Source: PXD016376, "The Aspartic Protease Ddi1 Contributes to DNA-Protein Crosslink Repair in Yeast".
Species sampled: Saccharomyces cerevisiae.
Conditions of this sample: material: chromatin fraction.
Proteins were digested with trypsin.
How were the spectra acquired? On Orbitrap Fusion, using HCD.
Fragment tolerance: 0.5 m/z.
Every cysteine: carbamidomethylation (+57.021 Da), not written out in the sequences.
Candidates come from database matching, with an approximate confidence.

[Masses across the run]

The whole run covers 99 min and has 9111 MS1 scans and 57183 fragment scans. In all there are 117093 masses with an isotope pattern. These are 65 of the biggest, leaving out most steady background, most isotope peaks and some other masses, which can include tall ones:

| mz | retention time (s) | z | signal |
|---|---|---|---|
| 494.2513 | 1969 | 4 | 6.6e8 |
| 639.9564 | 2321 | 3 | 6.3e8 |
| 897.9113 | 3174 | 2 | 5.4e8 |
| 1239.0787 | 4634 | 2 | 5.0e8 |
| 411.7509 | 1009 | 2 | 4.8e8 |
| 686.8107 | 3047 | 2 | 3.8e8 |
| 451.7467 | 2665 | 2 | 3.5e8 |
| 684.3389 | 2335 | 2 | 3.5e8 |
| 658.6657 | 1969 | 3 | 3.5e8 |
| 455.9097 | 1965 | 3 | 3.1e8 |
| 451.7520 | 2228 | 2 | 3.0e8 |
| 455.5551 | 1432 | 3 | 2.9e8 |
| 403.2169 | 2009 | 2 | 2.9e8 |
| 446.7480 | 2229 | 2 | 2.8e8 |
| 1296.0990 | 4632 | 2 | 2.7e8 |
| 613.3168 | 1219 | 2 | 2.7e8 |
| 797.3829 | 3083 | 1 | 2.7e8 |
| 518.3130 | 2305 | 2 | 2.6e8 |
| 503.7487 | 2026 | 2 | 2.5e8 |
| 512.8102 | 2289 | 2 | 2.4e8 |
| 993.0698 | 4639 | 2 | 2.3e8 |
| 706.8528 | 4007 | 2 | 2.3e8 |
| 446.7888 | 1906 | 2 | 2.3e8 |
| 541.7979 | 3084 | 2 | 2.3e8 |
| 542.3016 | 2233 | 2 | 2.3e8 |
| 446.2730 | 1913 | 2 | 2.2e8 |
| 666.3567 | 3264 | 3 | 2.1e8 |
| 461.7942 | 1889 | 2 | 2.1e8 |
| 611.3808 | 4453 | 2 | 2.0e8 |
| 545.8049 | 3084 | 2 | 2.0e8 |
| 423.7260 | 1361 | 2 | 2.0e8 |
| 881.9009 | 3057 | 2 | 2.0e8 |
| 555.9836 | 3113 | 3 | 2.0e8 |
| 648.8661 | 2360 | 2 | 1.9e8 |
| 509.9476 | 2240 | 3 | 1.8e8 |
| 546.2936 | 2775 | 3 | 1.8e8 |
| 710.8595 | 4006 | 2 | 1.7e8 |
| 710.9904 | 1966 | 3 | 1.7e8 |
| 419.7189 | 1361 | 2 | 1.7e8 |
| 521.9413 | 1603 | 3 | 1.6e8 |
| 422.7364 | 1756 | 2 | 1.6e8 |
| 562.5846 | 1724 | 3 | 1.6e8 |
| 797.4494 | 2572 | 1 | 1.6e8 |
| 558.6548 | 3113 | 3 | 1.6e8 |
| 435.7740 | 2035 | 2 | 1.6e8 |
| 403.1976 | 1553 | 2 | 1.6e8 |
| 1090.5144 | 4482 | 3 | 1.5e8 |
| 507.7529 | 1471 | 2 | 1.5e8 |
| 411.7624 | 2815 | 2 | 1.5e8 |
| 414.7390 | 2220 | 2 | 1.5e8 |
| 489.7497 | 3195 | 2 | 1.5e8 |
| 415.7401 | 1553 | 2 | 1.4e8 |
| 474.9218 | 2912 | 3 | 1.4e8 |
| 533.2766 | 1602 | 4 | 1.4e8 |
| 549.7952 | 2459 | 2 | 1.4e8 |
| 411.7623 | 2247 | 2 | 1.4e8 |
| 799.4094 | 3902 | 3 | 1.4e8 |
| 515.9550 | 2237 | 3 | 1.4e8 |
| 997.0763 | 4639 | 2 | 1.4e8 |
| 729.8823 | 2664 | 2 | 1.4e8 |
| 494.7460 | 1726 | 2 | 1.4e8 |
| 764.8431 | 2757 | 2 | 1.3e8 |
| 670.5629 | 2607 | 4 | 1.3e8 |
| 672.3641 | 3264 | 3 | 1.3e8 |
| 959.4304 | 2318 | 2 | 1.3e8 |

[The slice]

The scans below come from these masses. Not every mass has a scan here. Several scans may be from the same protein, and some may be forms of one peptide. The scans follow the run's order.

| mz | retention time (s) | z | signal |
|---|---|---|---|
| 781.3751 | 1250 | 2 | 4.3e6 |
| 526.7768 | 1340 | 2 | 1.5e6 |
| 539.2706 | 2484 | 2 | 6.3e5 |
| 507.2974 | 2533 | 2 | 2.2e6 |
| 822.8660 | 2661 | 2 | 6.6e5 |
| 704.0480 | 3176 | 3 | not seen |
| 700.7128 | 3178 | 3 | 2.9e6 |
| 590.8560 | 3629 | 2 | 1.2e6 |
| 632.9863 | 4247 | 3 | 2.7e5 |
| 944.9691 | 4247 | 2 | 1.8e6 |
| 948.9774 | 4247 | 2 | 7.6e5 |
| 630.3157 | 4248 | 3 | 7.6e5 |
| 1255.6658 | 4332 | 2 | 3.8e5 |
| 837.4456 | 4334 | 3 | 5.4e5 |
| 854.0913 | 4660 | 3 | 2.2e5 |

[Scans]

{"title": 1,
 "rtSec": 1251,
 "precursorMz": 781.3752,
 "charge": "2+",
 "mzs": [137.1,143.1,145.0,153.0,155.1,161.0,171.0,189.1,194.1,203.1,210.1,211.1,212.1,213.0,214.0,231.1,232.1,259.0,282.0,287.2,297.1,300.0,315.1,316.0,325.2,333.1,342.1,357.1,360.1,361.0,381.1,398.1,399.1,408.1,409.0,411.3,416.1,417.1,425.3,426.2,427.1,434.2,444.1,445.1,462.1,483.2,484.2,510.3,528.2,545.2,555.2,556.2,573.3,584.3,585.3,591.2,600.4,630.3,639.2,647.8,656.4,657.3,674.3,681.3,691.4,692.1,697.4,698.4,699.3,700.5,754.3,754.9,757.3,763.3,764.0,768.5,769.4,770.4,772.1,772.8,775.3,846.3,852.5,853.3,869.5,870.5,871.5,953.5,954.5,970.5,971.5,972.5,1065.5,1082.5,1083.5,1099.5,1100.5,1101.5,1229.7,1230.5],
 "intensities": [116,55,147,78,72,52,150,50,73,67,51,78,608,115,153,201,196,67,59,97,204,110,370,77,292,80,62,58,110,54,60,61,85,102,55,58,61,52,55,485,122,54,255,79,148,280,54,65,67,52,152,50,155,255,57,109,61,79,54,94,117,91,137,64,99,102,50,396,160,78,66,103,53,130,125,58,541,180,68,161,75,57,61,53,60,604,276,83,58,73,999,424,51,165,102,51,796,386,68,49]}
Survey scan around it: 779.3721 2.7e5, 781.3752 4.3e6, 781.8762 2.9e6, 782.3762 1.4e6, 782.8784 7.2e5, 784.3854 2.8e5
Peptide call: SGSTEETTANTGTIGK[+8.0142]
Confidence: 99%
Close rivals: none
From: Transcription initiation factor TFIID subunit 14 (TAF14, P35189)
Peaks accounted for: y10 971.5; y11 1100.5; y2 212.1; y9 870.5; y8 769.4; y4 426.2; y10 13C 972.5; y7 698.4; y11 13C 1101.5; b4-H2O 315.1; y3 325.2; y5 483.2; y9 13C 871.5; b5-H2O 444.1; y6 584.3; y8 13C 770.4; y11-H2O 1082.5; y7 13C 699.3; b6-H2O 573.3; b3-H2O 214.0; b5 462.1; b2 145.0; b7-H2O 674.3; y4 13C 427.1; y1-H2O 137.1; b6 591.2; b7 692.1; y10-H2O 953.5; b4 333.1; b8-H2O 775.3; y2-H2O 194.1; y1 155.1; y12 1229.7; y7-NH3 681.3; y9-H2O 852.5; b9-H2O 846.3; y6 13C 585.3; y5 13C 484.2; a5 434.2; y12 13C 1230.5

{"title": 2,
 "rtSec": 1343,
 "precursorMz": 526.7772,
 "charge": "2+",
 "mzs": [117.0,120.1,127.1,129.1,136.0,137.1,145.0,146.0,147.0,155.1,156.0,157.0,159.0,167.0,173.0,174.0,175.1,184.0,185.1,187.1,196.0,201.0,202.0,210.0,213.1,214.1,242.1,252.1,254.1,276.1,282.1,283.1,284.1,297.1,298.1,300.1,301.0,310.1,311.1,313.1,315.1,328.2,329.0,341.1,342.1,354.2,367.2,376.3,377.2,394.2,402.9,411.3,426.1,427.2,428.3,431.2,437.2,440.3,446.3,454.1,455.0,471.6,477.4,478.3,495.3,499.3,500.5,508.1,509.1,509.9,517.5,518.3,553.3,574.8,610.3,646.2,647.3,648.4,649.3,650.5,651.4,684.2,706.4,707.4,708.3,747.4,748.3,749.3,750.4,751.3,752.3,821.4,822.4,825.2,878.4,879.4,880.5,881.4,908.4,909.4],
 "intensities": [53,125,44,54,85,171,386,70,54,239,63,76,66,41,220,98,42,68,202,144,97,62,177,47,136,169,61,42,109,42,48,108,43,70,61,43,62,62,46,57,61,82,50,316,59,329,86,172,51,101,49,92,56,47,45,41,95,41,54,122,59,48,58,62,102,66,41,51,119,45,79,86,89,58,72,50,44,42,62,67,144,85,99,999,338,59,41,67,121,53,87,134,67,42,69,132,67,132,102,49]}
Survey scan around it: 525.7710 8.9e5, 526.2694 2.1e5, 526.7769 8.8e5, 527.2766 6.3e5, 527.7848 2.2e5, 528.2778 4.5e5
Peptide call: GSSNPDQLVK[+8.0142]
Confidence: 99%
Close rivals: none
From: Casein kinase II subunit alpha' (CKA2, P19454)
Peaks accounted for: y6 707.4; b2 145.0; y6 13C 708.3; y6++ 354.2; y1 155.1; y1-H2O 137.1; b3-H2O 214.1; y7 821.4; b9-NH3 881.4; y2 254.1; y4 495.3; y8 908.4; y7++ 411.3; y3 367.2; b4-H2O 328.2; y5 610.3; y7 13C 822.4; y4-NH3 478.3; a2 117.0; y8 13C 909.4; b2-H2O 127.1

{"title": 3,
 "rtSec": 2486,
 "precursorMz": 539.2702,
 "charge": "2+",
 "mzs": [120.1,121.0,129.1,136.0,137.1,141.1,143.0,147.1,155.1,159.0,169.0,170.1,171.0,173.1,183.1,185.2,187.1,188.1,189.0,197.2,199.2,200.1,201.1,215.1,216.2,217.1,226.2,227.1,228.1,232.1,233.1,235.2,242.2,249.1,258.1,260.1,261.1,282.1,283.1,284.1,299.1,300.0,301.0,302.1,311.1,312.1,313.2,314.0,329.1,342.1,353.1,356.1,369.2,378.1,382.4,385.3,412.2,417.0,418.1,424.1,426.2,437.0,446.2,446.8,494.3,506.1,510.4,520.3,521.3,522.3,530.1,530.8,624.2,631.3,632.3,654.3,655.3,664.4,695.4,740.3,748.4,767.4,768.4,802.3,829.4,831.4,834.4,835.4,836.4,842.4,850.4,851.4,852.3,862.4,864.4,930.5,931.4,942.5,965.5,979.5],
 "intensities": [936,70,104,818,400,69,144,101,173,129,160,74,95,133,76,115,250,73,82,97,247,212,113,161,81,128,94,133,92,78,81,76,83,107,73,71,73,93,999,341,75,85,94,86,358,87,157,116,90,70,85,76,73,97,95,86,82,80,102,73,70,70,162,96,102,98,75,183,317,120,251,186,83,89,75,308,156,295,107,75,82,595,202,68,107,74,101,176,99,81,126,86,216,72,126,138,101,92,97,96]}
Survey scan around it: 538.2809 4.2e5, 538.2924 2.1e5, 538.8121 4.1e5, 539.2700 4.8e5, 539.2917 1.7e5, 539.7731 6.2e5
Peptide call: FYLDPESAK[+8.0142]
Confidence: 99%
Close rivals: none
From: Phosphoglycerate mutase 2 (GPM2, Q12008) (or a close relative)
Peaks accounted for: a2 283.1; imm Y 136.0; y7 767.4; b2 311.1; b4-H2O or y5-H2O 521.3; y6 654.3; b7 852.3; y7 13C 768.4; y1 155.1; y3 313.2; y6 13C 655.3; y8 930.5; y8 13C 931.4; y2 226.2

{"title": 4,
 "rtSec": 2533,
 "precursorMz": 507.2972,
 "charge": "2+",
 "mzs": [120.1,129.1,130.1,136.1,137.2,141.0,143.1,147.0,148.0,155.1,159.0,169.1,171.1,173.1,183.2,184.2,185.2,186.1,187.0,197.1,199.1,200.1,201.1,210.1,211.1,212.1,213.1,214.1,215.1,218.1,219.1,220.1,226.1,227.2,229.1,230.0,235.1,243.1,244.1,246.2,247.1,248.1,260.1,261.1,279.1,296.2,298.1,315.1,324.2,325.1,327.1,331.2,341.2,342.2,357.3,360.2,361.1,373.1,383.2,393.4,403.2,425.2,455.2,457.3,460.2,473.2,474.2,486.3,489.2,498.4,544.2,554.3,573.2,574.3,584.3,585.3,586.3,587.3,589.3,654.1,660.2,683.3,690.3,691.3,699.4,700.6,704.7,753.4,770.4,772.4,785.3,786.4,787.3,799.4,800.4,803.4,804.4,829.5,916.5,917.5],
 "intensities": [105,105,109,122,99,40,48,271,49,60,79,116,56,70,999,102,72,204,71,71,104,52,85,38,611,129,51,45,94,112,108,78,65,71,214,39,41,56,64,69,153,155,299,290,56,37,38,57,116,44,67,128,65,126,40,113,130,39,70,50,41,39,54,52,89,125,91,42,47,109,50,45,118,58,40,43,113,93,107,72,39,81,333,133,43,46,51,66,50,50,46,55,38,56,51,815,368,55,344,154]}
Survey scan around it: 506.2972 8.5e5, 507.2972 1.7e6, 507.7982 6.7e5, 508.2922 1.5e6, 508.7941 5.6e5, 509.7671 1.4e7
Peptide call: PLLTEELAK
Confidence: 99%
Close rivals: none
From: Transcription initiation factor TFIID subunit 14 (TAF14, P35189)
Peaks accounted for: a2 183.2; y7 803.4; b2 211.1; y7 13C 804.4; y8 916.5; y6 690.3; y1 147.0; y8 13C 917.5; y6 13C 691.3; y3 331.2; b3 324.2; y2 218.1; precursor-H2O++ 498.4; y5 589.3; y1-H2O 129.1; y4 460.2; y2-NH3 201.1; b6 683.3; y7-NH3 786.4; y7-H2O 785.3; b5 554.3; b4 425.2; a3 296.2

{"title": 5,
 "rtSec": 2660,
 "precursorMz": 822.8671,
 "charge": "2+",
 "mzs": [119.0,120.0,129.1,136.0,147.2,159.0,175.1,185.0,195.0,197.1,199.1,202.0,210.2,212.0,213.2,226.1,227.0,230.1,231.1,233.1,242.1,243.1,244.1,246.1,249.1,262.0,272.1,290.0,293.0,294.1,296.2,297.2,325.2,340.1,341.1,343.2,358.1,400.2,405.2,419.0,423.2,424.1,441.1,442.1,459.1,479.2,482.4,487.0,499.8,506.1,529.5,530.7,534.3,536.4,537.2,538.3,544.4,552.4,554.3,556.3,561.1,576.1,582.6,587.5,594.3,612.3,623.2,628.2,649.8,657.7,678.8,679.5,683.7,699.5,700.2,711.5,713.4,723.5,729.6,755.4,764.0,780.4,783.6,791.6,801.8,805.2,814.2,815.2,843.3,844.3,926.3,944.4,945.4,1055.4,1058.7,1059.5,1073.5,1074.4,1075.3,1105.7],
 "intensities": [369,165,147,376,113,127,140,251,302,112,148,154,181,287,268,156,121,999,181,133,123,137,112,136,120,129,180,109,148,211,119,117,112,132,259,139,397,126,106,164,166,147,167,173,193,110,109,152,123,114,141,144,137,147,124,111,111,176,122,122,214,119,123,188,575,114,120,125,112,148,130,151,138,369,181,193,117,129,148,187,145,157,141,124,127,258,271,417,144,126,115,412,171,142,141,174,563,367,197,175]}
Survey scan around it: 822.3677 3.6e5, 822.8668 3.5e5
Peptide call: TQQTIETMCEEFK
Confidence: 99%
Close rivals: none
From: Phosphoglycerate mutase 2 (GPM2, Q12008)
Peaks accounted for: b2 230.1; y8 1073.5; y7 944.4; b3 358.1; y11-H2O++ 699.5; y8 13C 1074.4; b2-H2O 212.0; b3-NH3 341.1; y2 294.1; b4 459.1; b4-NH3 442.1; y7 13C 945.4; b4-H2O 441.1; y3 423.2; imm F 120.0; a2 202.0; y1-H2O 129.1; y6 843.3; y8-H2O 1055.4; b3-H2O 340.1; b5-H2O 554.3; y1 147.2; y3-H2O 405.2

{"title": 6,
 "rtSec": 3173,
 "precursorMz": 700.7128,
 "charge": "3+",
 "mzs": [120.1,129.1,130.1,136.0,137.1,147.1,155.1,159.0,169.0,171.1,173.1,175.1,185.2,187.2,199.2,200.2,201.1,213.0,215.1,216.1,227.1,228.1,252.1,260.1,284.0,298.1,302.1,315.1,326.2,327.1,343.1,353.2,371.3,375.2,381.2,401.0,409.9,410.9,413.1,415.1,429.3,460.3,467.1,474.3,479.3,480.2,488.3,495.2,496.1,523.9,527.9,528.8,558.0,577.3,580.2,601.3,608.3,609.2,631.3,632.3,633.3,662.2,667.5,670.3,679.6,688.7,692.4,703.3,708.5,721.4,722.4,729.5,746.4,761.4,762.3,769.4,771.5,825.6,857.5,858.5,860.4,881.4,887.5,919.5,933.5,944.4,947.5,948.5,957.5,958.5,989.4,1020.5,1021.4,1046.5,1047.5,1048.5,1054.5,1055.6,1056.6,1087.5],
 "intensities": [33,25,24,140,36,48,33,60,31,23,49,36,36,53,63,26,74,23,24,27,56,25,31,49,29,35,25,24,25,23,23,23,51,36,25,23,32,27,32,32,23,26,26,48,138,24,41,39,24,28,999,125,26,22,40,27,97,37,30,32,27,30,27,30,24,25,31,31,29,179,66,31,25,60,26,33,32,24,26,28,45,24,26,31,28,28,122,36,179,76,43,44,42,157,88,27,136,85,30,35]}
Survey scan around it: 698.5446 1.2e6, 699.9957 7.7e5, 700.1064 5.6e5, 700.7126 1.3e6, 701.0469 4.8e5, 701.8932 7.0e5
Peptide call: TQQHILPEVPPVENFPVR
Confidence: 99%
Close rivals: none
From: Transcription initiation factor TFIID subunit 14 (TAF14, P35189)
Peaks accounted for: y9++ 527.9; y8 957.5; b6 721.4; b9 1046.5; y8++ 479.3; y9 1054.5; b8 947.5; b5 608.3; b9 13C 1047.5; y9 13C 1055.6; y8 13C 958.5; b6 13C 722.4; y6 761.4; y3 371.3; y7 860.4; b4 495.2; b5 13C 609.2; y1 175.1; b8 13C 948.5; imm F 120.1; y5 632.3; y6 13C 762.3; y10++ 577.3

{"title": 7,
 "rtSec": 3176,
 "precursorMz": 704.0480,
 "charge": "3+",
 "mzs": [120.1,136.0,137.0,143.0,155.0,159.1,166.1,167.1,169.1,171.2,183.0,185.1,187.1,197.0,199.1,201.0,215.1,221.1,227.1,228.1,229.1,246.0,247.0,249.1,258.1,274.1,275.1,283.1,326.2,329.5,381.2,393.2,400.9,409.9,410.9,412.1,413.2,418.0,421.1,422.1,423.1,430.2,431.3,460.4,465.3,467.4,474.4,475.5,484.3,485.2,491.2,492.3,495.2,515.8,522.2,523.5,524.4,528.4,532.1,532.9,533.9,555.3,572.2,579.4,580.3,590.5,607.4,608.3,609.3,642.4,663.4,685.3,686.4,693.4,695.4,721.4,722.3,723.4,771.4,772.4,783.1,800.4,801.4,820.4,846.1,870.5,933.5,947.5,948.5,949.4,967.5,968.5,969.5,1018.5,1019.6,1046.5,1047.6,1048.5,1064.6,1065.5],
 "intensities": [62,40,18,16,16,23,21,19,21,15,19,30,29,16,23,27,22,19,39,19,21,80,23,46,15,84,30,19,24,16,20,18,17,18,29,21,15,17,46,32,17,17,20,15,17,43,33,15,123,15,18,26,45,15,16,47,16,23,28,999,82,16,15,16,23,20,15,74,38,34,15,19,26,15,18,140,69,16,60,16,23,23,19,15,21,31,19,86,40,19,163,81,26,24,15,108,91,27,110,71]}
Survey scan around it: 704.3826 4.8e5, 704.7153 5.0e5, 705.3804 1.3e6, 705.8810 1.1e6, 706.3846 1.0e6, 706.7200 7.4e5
Relative to scan 6, this peptide measures about 10.01 Da heavier. Recurring here: that scan's b4, b5, b6, b8 and b9. Shifted by that mass: scan 6's y1 to 185.1, y5 to 642.4, y6 to 771.4, y7 to 870.5, y8 to 967.5.
Peptide call: TQQHILPEVPPVENFPVR[+10.0083]
Confidence: 99%
Close rivals: none
From: Transcription initiation factor TFIID subunit 14 (TAF14, P35189)
Peaks accounted for: y9++ 532.9; y8 967.5; b6 721.4; y8++ 484.3; y9 1064.6; b9 1046.5; b9 13C 1047.6; b8 947.5; y8 13C 968.5; b5 608.3; y9 13C 1065.5; b6 13C 722.3; imm F 120.1; y6 771.4; b4 495.2; b8 13C 948.5; b5 13C 609.3; y5 642.4; y7 870.5; y1 185.1; a5 580.3; b7-H2O 800.4; y4 528.4; y6 13C 772.4

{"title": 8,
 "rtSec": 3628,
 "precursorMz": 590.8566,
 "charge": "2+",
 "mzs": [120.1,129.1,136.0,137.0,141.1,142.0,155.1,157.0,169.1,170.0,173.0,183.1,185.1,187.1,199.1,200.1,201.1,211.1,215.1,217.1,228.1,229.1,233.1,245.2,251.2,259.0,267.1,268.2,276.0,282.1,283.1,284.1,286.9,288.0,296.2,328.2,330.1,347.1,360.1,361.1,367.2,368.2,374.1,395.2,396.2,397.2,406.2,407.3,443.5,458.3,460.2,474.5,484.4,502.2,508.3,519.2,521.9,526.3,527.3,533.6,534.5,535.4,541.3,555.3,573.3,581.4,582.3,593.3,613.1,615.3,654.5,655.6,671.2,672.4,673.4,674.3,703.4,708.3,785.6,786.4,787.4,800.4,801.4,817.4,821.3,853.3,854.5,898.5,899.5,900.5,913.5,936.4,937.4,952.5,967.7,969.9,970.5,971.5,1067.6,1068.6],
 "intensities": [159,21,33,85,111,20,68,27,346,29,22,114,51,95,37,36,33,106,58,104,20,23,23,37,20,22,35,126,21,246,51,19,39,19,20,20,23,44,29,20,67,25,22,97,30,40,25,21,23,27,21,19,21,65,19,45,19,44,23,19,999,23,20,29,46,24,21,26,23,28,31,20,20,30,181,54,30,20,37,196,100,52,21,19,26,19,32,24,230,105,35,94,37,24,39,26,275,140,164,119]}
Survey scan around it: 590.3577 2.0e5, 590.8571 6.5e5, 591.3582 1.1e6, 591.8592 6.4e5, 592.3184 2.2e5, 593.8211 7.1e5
Peptide call: IPALIFEEIK[+8.0142]
Confidence: 99%
Close rivals: none
From: Casein kinase II subunit alpha' (CKA2, P19454)
Peaks accounted for: y9++ 534.5; y8 970.5; b3 282.1; y7 899.5; y6 786.4; y5 673.4; y9 1067.6; imm F 120.1; y8 13C 971.5; y2 268.2; y9 13C 1068.6; a2 183.1; b2 211.1; y7 13C 900.5; y6 13C 787.4; b4 395.2; y1-H2O 137.0; y1 155.1; a4 367.2; y5 13C 674.3; y4 526.3; y3 397.2; b8 913.5; b4 13C 396.2; y8-H2O 952.5

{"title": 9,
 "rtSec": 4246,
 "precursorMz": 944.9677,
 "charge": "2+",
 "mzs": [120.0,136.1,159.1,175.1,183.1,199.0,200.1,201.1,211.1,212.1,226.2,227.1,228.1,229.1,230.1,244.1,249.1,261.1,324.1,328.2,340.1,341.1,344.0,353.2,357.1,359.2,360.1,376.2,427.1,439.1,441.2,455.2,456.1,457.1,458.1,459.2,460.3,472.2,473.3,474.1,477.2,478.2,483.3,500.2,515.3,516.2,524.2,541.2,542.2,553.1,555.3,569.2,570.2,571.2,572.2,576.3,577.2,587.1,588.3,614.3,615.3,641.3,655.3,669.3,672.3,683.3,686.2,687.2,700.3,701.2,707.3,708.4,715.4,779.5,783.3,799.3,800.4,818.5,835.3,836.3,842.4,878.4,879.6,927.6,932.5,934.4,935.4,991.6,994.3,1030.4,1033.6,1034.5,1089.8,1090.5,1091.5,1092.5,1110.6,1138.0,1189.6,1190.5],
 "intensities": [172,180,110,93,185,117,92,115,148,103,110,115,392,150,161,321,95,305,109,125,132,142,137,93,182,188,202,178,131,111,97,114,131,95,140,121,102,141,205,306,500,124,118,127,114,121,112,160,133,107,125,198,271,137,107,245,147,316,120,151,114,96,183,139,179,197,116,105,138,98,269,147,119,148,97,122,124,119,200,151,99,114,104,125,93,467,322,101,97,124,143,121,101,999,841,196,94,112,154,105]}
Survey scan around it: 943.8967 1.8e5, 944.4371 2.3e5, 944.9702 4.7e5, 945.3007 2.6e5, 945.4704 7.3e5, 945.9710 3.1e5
Peptide call: LNEDDLVGVVQMVTDNK
Confidence: 99%
Close rivals: none
From: Transcription initiation factor TFIID subunit 14 (TAF14, P35189)
Peaks accounted for: y10 1090.5; y10 13C 1091.5; y4 477.2; y8 934.4; b2 228.1; y8 13C 935.4; y2-NH3 244.1; b5 587.1; y2 261.1; b5-NH3 570.2; y6 707.3; y5 576.3; y7 835.3; b5-H2O 569.2; b6-NH3 683.3; b3 357.1; y3 376.2; y11 1189.6; b2-NH3 211.1; y6 13C 708.4; y9 1033.6; b4 472.2; b6 700.3; b5-NH3 13C 571.2; b3-NH3 340.1; y4 13C 478.2; b7 799.3; b5 13C 588.3; b4-NH3 455.2; y11 13C 1190.5

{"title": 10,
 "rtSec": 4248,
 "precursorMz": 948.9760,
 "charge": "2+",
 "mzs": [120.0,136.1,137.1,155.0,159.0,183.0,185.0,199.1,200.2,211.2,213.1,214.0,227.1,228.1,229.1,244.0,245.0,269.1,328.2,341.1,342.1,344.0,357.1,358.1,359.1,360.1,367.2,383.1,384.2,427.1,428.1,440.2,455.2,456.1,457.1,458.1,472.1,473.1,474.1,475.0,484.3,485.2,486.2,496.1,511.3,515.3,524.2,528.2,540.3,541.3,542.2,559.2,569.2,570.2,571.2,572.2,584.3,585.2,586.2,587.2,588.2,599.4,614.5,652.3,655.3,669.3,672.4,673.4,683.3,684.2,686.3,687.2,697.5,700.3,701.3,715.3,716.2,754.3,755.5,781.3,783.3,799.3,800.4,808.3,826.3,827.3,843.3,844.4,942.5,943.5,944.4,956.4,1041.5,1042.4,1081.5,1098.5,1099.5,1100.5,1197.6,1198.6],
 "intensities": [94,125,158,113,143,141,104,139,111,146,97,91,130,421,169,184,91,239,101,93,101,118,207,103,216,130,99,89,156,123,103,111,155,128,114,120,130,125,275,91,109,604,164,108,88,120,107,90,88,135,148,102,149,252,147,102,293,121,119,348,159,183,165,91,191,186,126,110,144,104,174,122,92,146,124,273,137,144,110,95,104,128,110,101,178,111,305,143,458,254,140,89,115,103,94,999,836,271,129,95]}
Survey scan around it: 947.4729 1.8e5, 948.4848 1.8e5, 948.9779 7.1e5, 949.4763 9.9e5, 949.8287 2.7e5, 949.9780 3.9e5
Compared with scan 9, the neutral mass is about 8.02 Da heavier. Recurring here: that scan's b2, b3, b4, b5, b6 and b7. Shifted by that mass: that scan's y2 to 269.1, y3 to 384.2, y4 to 485.2, y5 to 584.3, y6 to 715.3.
Peptide call: LNEDDLVGVVQMVTDNK[+8.0142]
Confidence: 99%
Close rivals: none
From: Transcription initiation factor TFIID subunit 14 (TAF14, P35189)
Peaks accounted for: y10 1098.5; y10 13C 1099.5; y4 485.2; y8 942.5; b2 228.1; b5 587.2; y7 843.3; y5 584.3; y6 715.3; y8 13C 943.5; b5-NH3 570.2; y2 269.1; b3 357.1; y11++ 599.4; y7-NH3 or y15-H2O++ 826.3; y4 13C 486.2; b5 13C 588.2; y1-H2O 137.1; y3 384.2; b5-H2O 569.2; b6 700.3; b6-NH3 683.3; y7 13C 844.4; y6 13C 716.2; b4 472.1; y11 1197.6; b7 799.3; y5 13C 585.2; y9 1041.5; y1 155.0; a5 559.2; y11 13C 1198.6; b7-H2O 781.3; y10-NH3 1081.5

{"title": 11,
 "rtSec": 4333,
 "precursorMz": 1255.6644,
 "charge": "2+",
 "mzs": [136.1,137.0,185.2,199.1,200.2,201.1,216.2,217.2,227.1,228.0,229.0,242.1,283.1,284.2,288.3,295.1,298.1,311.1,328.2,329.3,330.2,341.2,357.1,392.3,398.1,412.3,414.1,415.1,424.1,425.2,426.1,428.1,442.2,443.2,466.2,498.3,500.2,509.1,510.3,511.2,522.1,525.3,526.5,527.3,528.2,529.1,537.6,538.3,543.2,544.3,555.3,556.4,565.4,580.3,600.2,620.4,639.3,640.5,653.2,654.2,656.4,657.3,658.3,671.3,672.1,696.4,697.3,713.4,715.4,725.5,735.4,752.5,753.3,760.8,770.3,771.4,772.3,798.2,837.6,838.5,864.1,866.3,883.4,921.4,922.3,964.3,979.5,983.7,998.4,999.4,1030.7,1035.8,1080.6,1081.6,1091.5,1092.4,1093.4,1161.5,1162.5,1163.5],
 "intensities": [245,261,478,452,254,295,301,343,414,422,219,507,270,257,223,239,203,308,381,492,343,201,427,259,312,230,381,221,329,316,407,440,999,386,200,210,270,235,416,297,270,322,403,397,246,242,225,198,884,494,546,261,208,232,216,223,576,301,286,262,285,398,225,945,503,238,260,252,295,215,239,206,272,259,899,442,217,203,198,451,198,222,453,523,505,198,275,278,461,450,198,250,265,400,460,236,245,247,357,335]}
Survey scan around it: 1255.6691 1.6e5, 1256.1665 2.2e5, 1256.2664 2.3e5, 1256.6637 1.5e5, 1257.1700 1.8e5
Peptide call: ILTNLTGGPNVVGLYDIVQDADSK[+8.0142]
Confidence: 99%
Close rivals: none
From: Casein kinase II subunit alpha' (CKA2, P19454)
Peaks accounted for: b4 442.2; y6 671.3; y7 770.3; y5 543.2; b6-NH3 639.3; b5 555.3; y2 242.1; y6 13C 672.1; y9 998.4; y8 883.4; a2 199.1; y7 13C 771.4; y4 428.1; y3 357.1; b2 227.1; b4 13C 443.2; b3 328.2; y6-H2O 653.2; b6 656.4; b8-NH3 or y7-NH3 753.3; b11 1080.6; y1-H2O 137.0; b5 13C 556.4; b7 713.4; y10 1161.5; imm Y 136.1; b7-NH3 696.4; b8-H2O 752.5; b5-NH3 538.3

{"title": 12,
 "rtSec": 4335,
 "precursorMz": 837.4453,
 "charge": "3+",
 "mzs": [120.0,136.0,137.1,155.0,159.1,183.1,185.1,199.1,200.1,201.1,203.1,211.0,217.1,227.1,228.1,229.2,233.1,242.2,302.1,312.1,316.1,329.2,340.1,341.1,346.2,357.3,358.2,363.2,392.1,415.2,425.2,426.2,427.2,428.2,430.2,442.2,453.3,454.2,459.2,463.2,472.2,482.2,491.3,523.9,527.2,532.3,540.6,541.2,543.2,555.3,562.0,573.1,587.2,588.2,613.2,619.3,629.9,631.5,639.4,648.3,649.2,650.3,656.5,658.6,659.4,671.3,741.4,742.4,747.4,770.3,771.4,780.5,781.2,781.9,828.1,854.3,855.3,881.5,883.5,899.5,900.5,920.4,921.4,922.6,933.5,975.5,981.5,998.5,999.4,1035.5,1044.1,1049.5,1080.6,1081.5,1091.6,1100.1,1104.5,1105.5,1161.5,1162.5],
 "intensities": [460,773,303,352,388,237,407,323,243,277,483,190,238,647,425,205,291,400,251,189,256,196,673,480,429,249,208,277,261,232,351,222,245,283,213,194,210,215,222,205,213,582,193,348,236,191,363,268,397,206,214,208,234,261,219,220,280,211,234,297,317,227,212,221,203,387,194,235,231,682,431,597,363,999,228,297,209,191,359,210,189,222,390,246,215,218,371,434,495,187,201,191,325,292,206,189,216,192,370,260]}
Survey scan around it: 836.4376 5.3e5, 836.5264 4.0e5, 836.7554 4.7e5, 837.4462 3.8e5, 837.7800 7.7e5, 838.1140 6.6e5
Same neutral mass as scan 11, at another charge and at about the same time. The peaks in common include that scan's y2, y4, y5, y6, y7, y8, y9 and y10.
Peptide call: ILTNLTGGPNVVGLYDIVQDADSK[+8.0142]
Confidence: 99%
Close rivals: none
From: Casein kinase II subunit alpha' (CKA2, P19454)
Peaks accounted for: imm Y 136.0; y7 770.3; b2 227.1; y9 998.5; y7 13C 771.4; y2 242.2; y5 543.2; y6 671.3; b10 981.5; y10 1161.5; y8 883.5; y1 155.0; b11 1080.6; a2 199.1; y4 428.2; y10 13C 1162.5; y3 or b7++ 357.3; a8 742.4; b6-NH3 639.4; b18++ 920.4; b13++ 619.3; b19-H2O++ 975.5; y17++ 899.5; b5 555.3; b4 or y8++ 442.2; y20++ 1035.5

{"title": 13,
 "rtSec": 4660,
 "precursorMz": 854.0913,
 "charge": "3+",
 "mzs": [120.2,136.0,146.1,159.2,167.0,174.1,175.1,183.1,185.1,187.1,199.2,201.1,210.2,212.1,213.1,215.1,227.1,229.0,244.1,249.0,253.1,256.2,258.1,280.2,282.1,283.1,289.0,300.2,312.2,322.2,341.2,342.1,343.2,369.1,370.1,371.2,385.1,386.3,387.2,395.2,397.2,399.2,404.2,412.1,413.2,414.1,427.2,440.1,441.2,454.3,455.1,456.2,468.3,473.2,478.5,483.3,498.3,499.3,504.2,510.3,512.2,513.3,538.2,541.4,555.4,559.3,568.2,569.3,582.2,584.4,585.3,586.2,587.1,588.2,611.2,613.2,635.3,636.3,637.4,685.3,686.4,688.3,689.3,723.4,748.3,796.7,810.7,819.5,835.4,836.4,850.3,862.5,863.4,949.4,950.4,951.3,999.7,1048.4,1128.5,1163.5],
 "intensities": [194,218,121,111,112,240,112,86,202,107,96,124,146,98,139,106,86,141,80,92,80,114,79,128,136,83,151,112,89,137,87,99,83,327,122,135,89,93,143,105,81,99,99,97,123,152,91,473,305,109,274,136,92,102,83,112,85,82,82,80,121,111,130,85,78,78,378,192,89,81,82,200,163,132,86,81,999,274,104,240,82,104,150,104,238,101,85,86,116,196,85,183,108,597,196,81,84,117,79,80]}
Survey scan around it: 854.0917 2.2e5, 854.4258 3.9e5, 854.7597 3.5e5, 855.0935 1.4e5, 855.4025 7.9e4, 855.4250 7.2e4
Peptide call: [+42.0106]-MDPSLVLEQTIQDVSNLPSEFR
Confidence: 99%
Close rivals: none
From: Chromatin modification-related protein YNG2 (YNG2, P38806)
Peaks accounted for: y5 or b11++ 635.3; y8 949.4; b5-H2O 568.2; b4-H2O 455.1; b6 685.3; b1 174.1; y6 748.3; b5 586.2; y8 13C 950.4; imm F 120.2; y7 862.5; b2 289.0; y2 322.2; y4 538.2; y9 1048.4; y1 175.1; y7 13C 863.4; b4 473.2; b6 13C 686.4; y10 1163.5; a10 1128.5

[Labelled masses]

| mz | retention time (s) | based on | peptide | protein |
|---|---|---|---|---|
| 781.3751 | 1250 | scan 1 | SGSTEETTANTGTIGK[+8.0142] | TAF14 |
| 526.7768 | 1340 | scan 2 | GSSNPDQLVK[+8.0142] | CKA2 |
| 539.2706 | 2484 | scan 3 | FYLDPESAK[+8.0142] | GPM2 (or a close relative) |
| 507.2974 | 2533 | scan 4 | PLLTEELAK | TAF14 |
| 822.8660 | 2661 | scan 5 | TQQTIETMCEEFK | GPM2 |
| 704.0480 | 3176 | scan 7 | TQQHILPEVPPVENFPVR[+10.0083] | TAF14 |
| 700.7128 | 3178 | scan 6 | TQQHILPEVPPVENFPVR | TAF14 |
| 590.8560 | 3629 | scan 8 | IPALIFEEIK[+8.0142] | CKA2 |
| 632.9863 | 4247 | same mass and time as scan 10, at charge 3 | LNEDDLVGVVQMVTDNK[+8.0142] | TAF14 |
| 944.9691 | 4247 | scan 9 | LNEDDLVGVVQMVTDNK | TAF14 |
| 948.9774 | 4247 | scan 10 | LNEDDLVGVVQMVTDNK[+8.0142] | TAF14 |
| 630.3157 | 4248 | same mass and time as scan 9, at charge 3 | LNEDDLVGVVQMVTDNK | TAF14 |
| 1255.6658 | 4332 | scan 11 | ILTNLTGGPNVVGLYDIVQDADSK[+8.0142] | CKA2 |
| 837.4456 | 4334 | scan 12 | ILTNLTGGPNVVGLYDIVQDADSK[+8.0142] | CKA2 |
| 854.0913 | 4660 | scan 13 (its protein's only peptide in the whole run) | [+42.0106]-MDPSLVLEQTIQDVSNLPSEFR | YNG2 (rests on one peptide) |

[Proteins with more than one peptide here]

- Scans 1, 4, 6, 7, 9 and 10: 4 peptides of Transcription initiation factor TFIID subunit 14 (TAF14, P35189). These scans cover residues 13-30, 125-149 and 189-205 of its 244 residues.
- Scans 2, 8, 11 and 12: 3 peptides of Casein kinase II subunit alpha' (CKA2, P19454). These scans cover residues 95-128 and 246-255 of its 339 residues.
- Scans 3 and 5: 2 peptides of Phosphoglycerate mutase 2 (GPM2, Q12008). These scans cover residues 74-86 and 288-296 of its 311 residues. 1 of the peptides could also come from a close relative.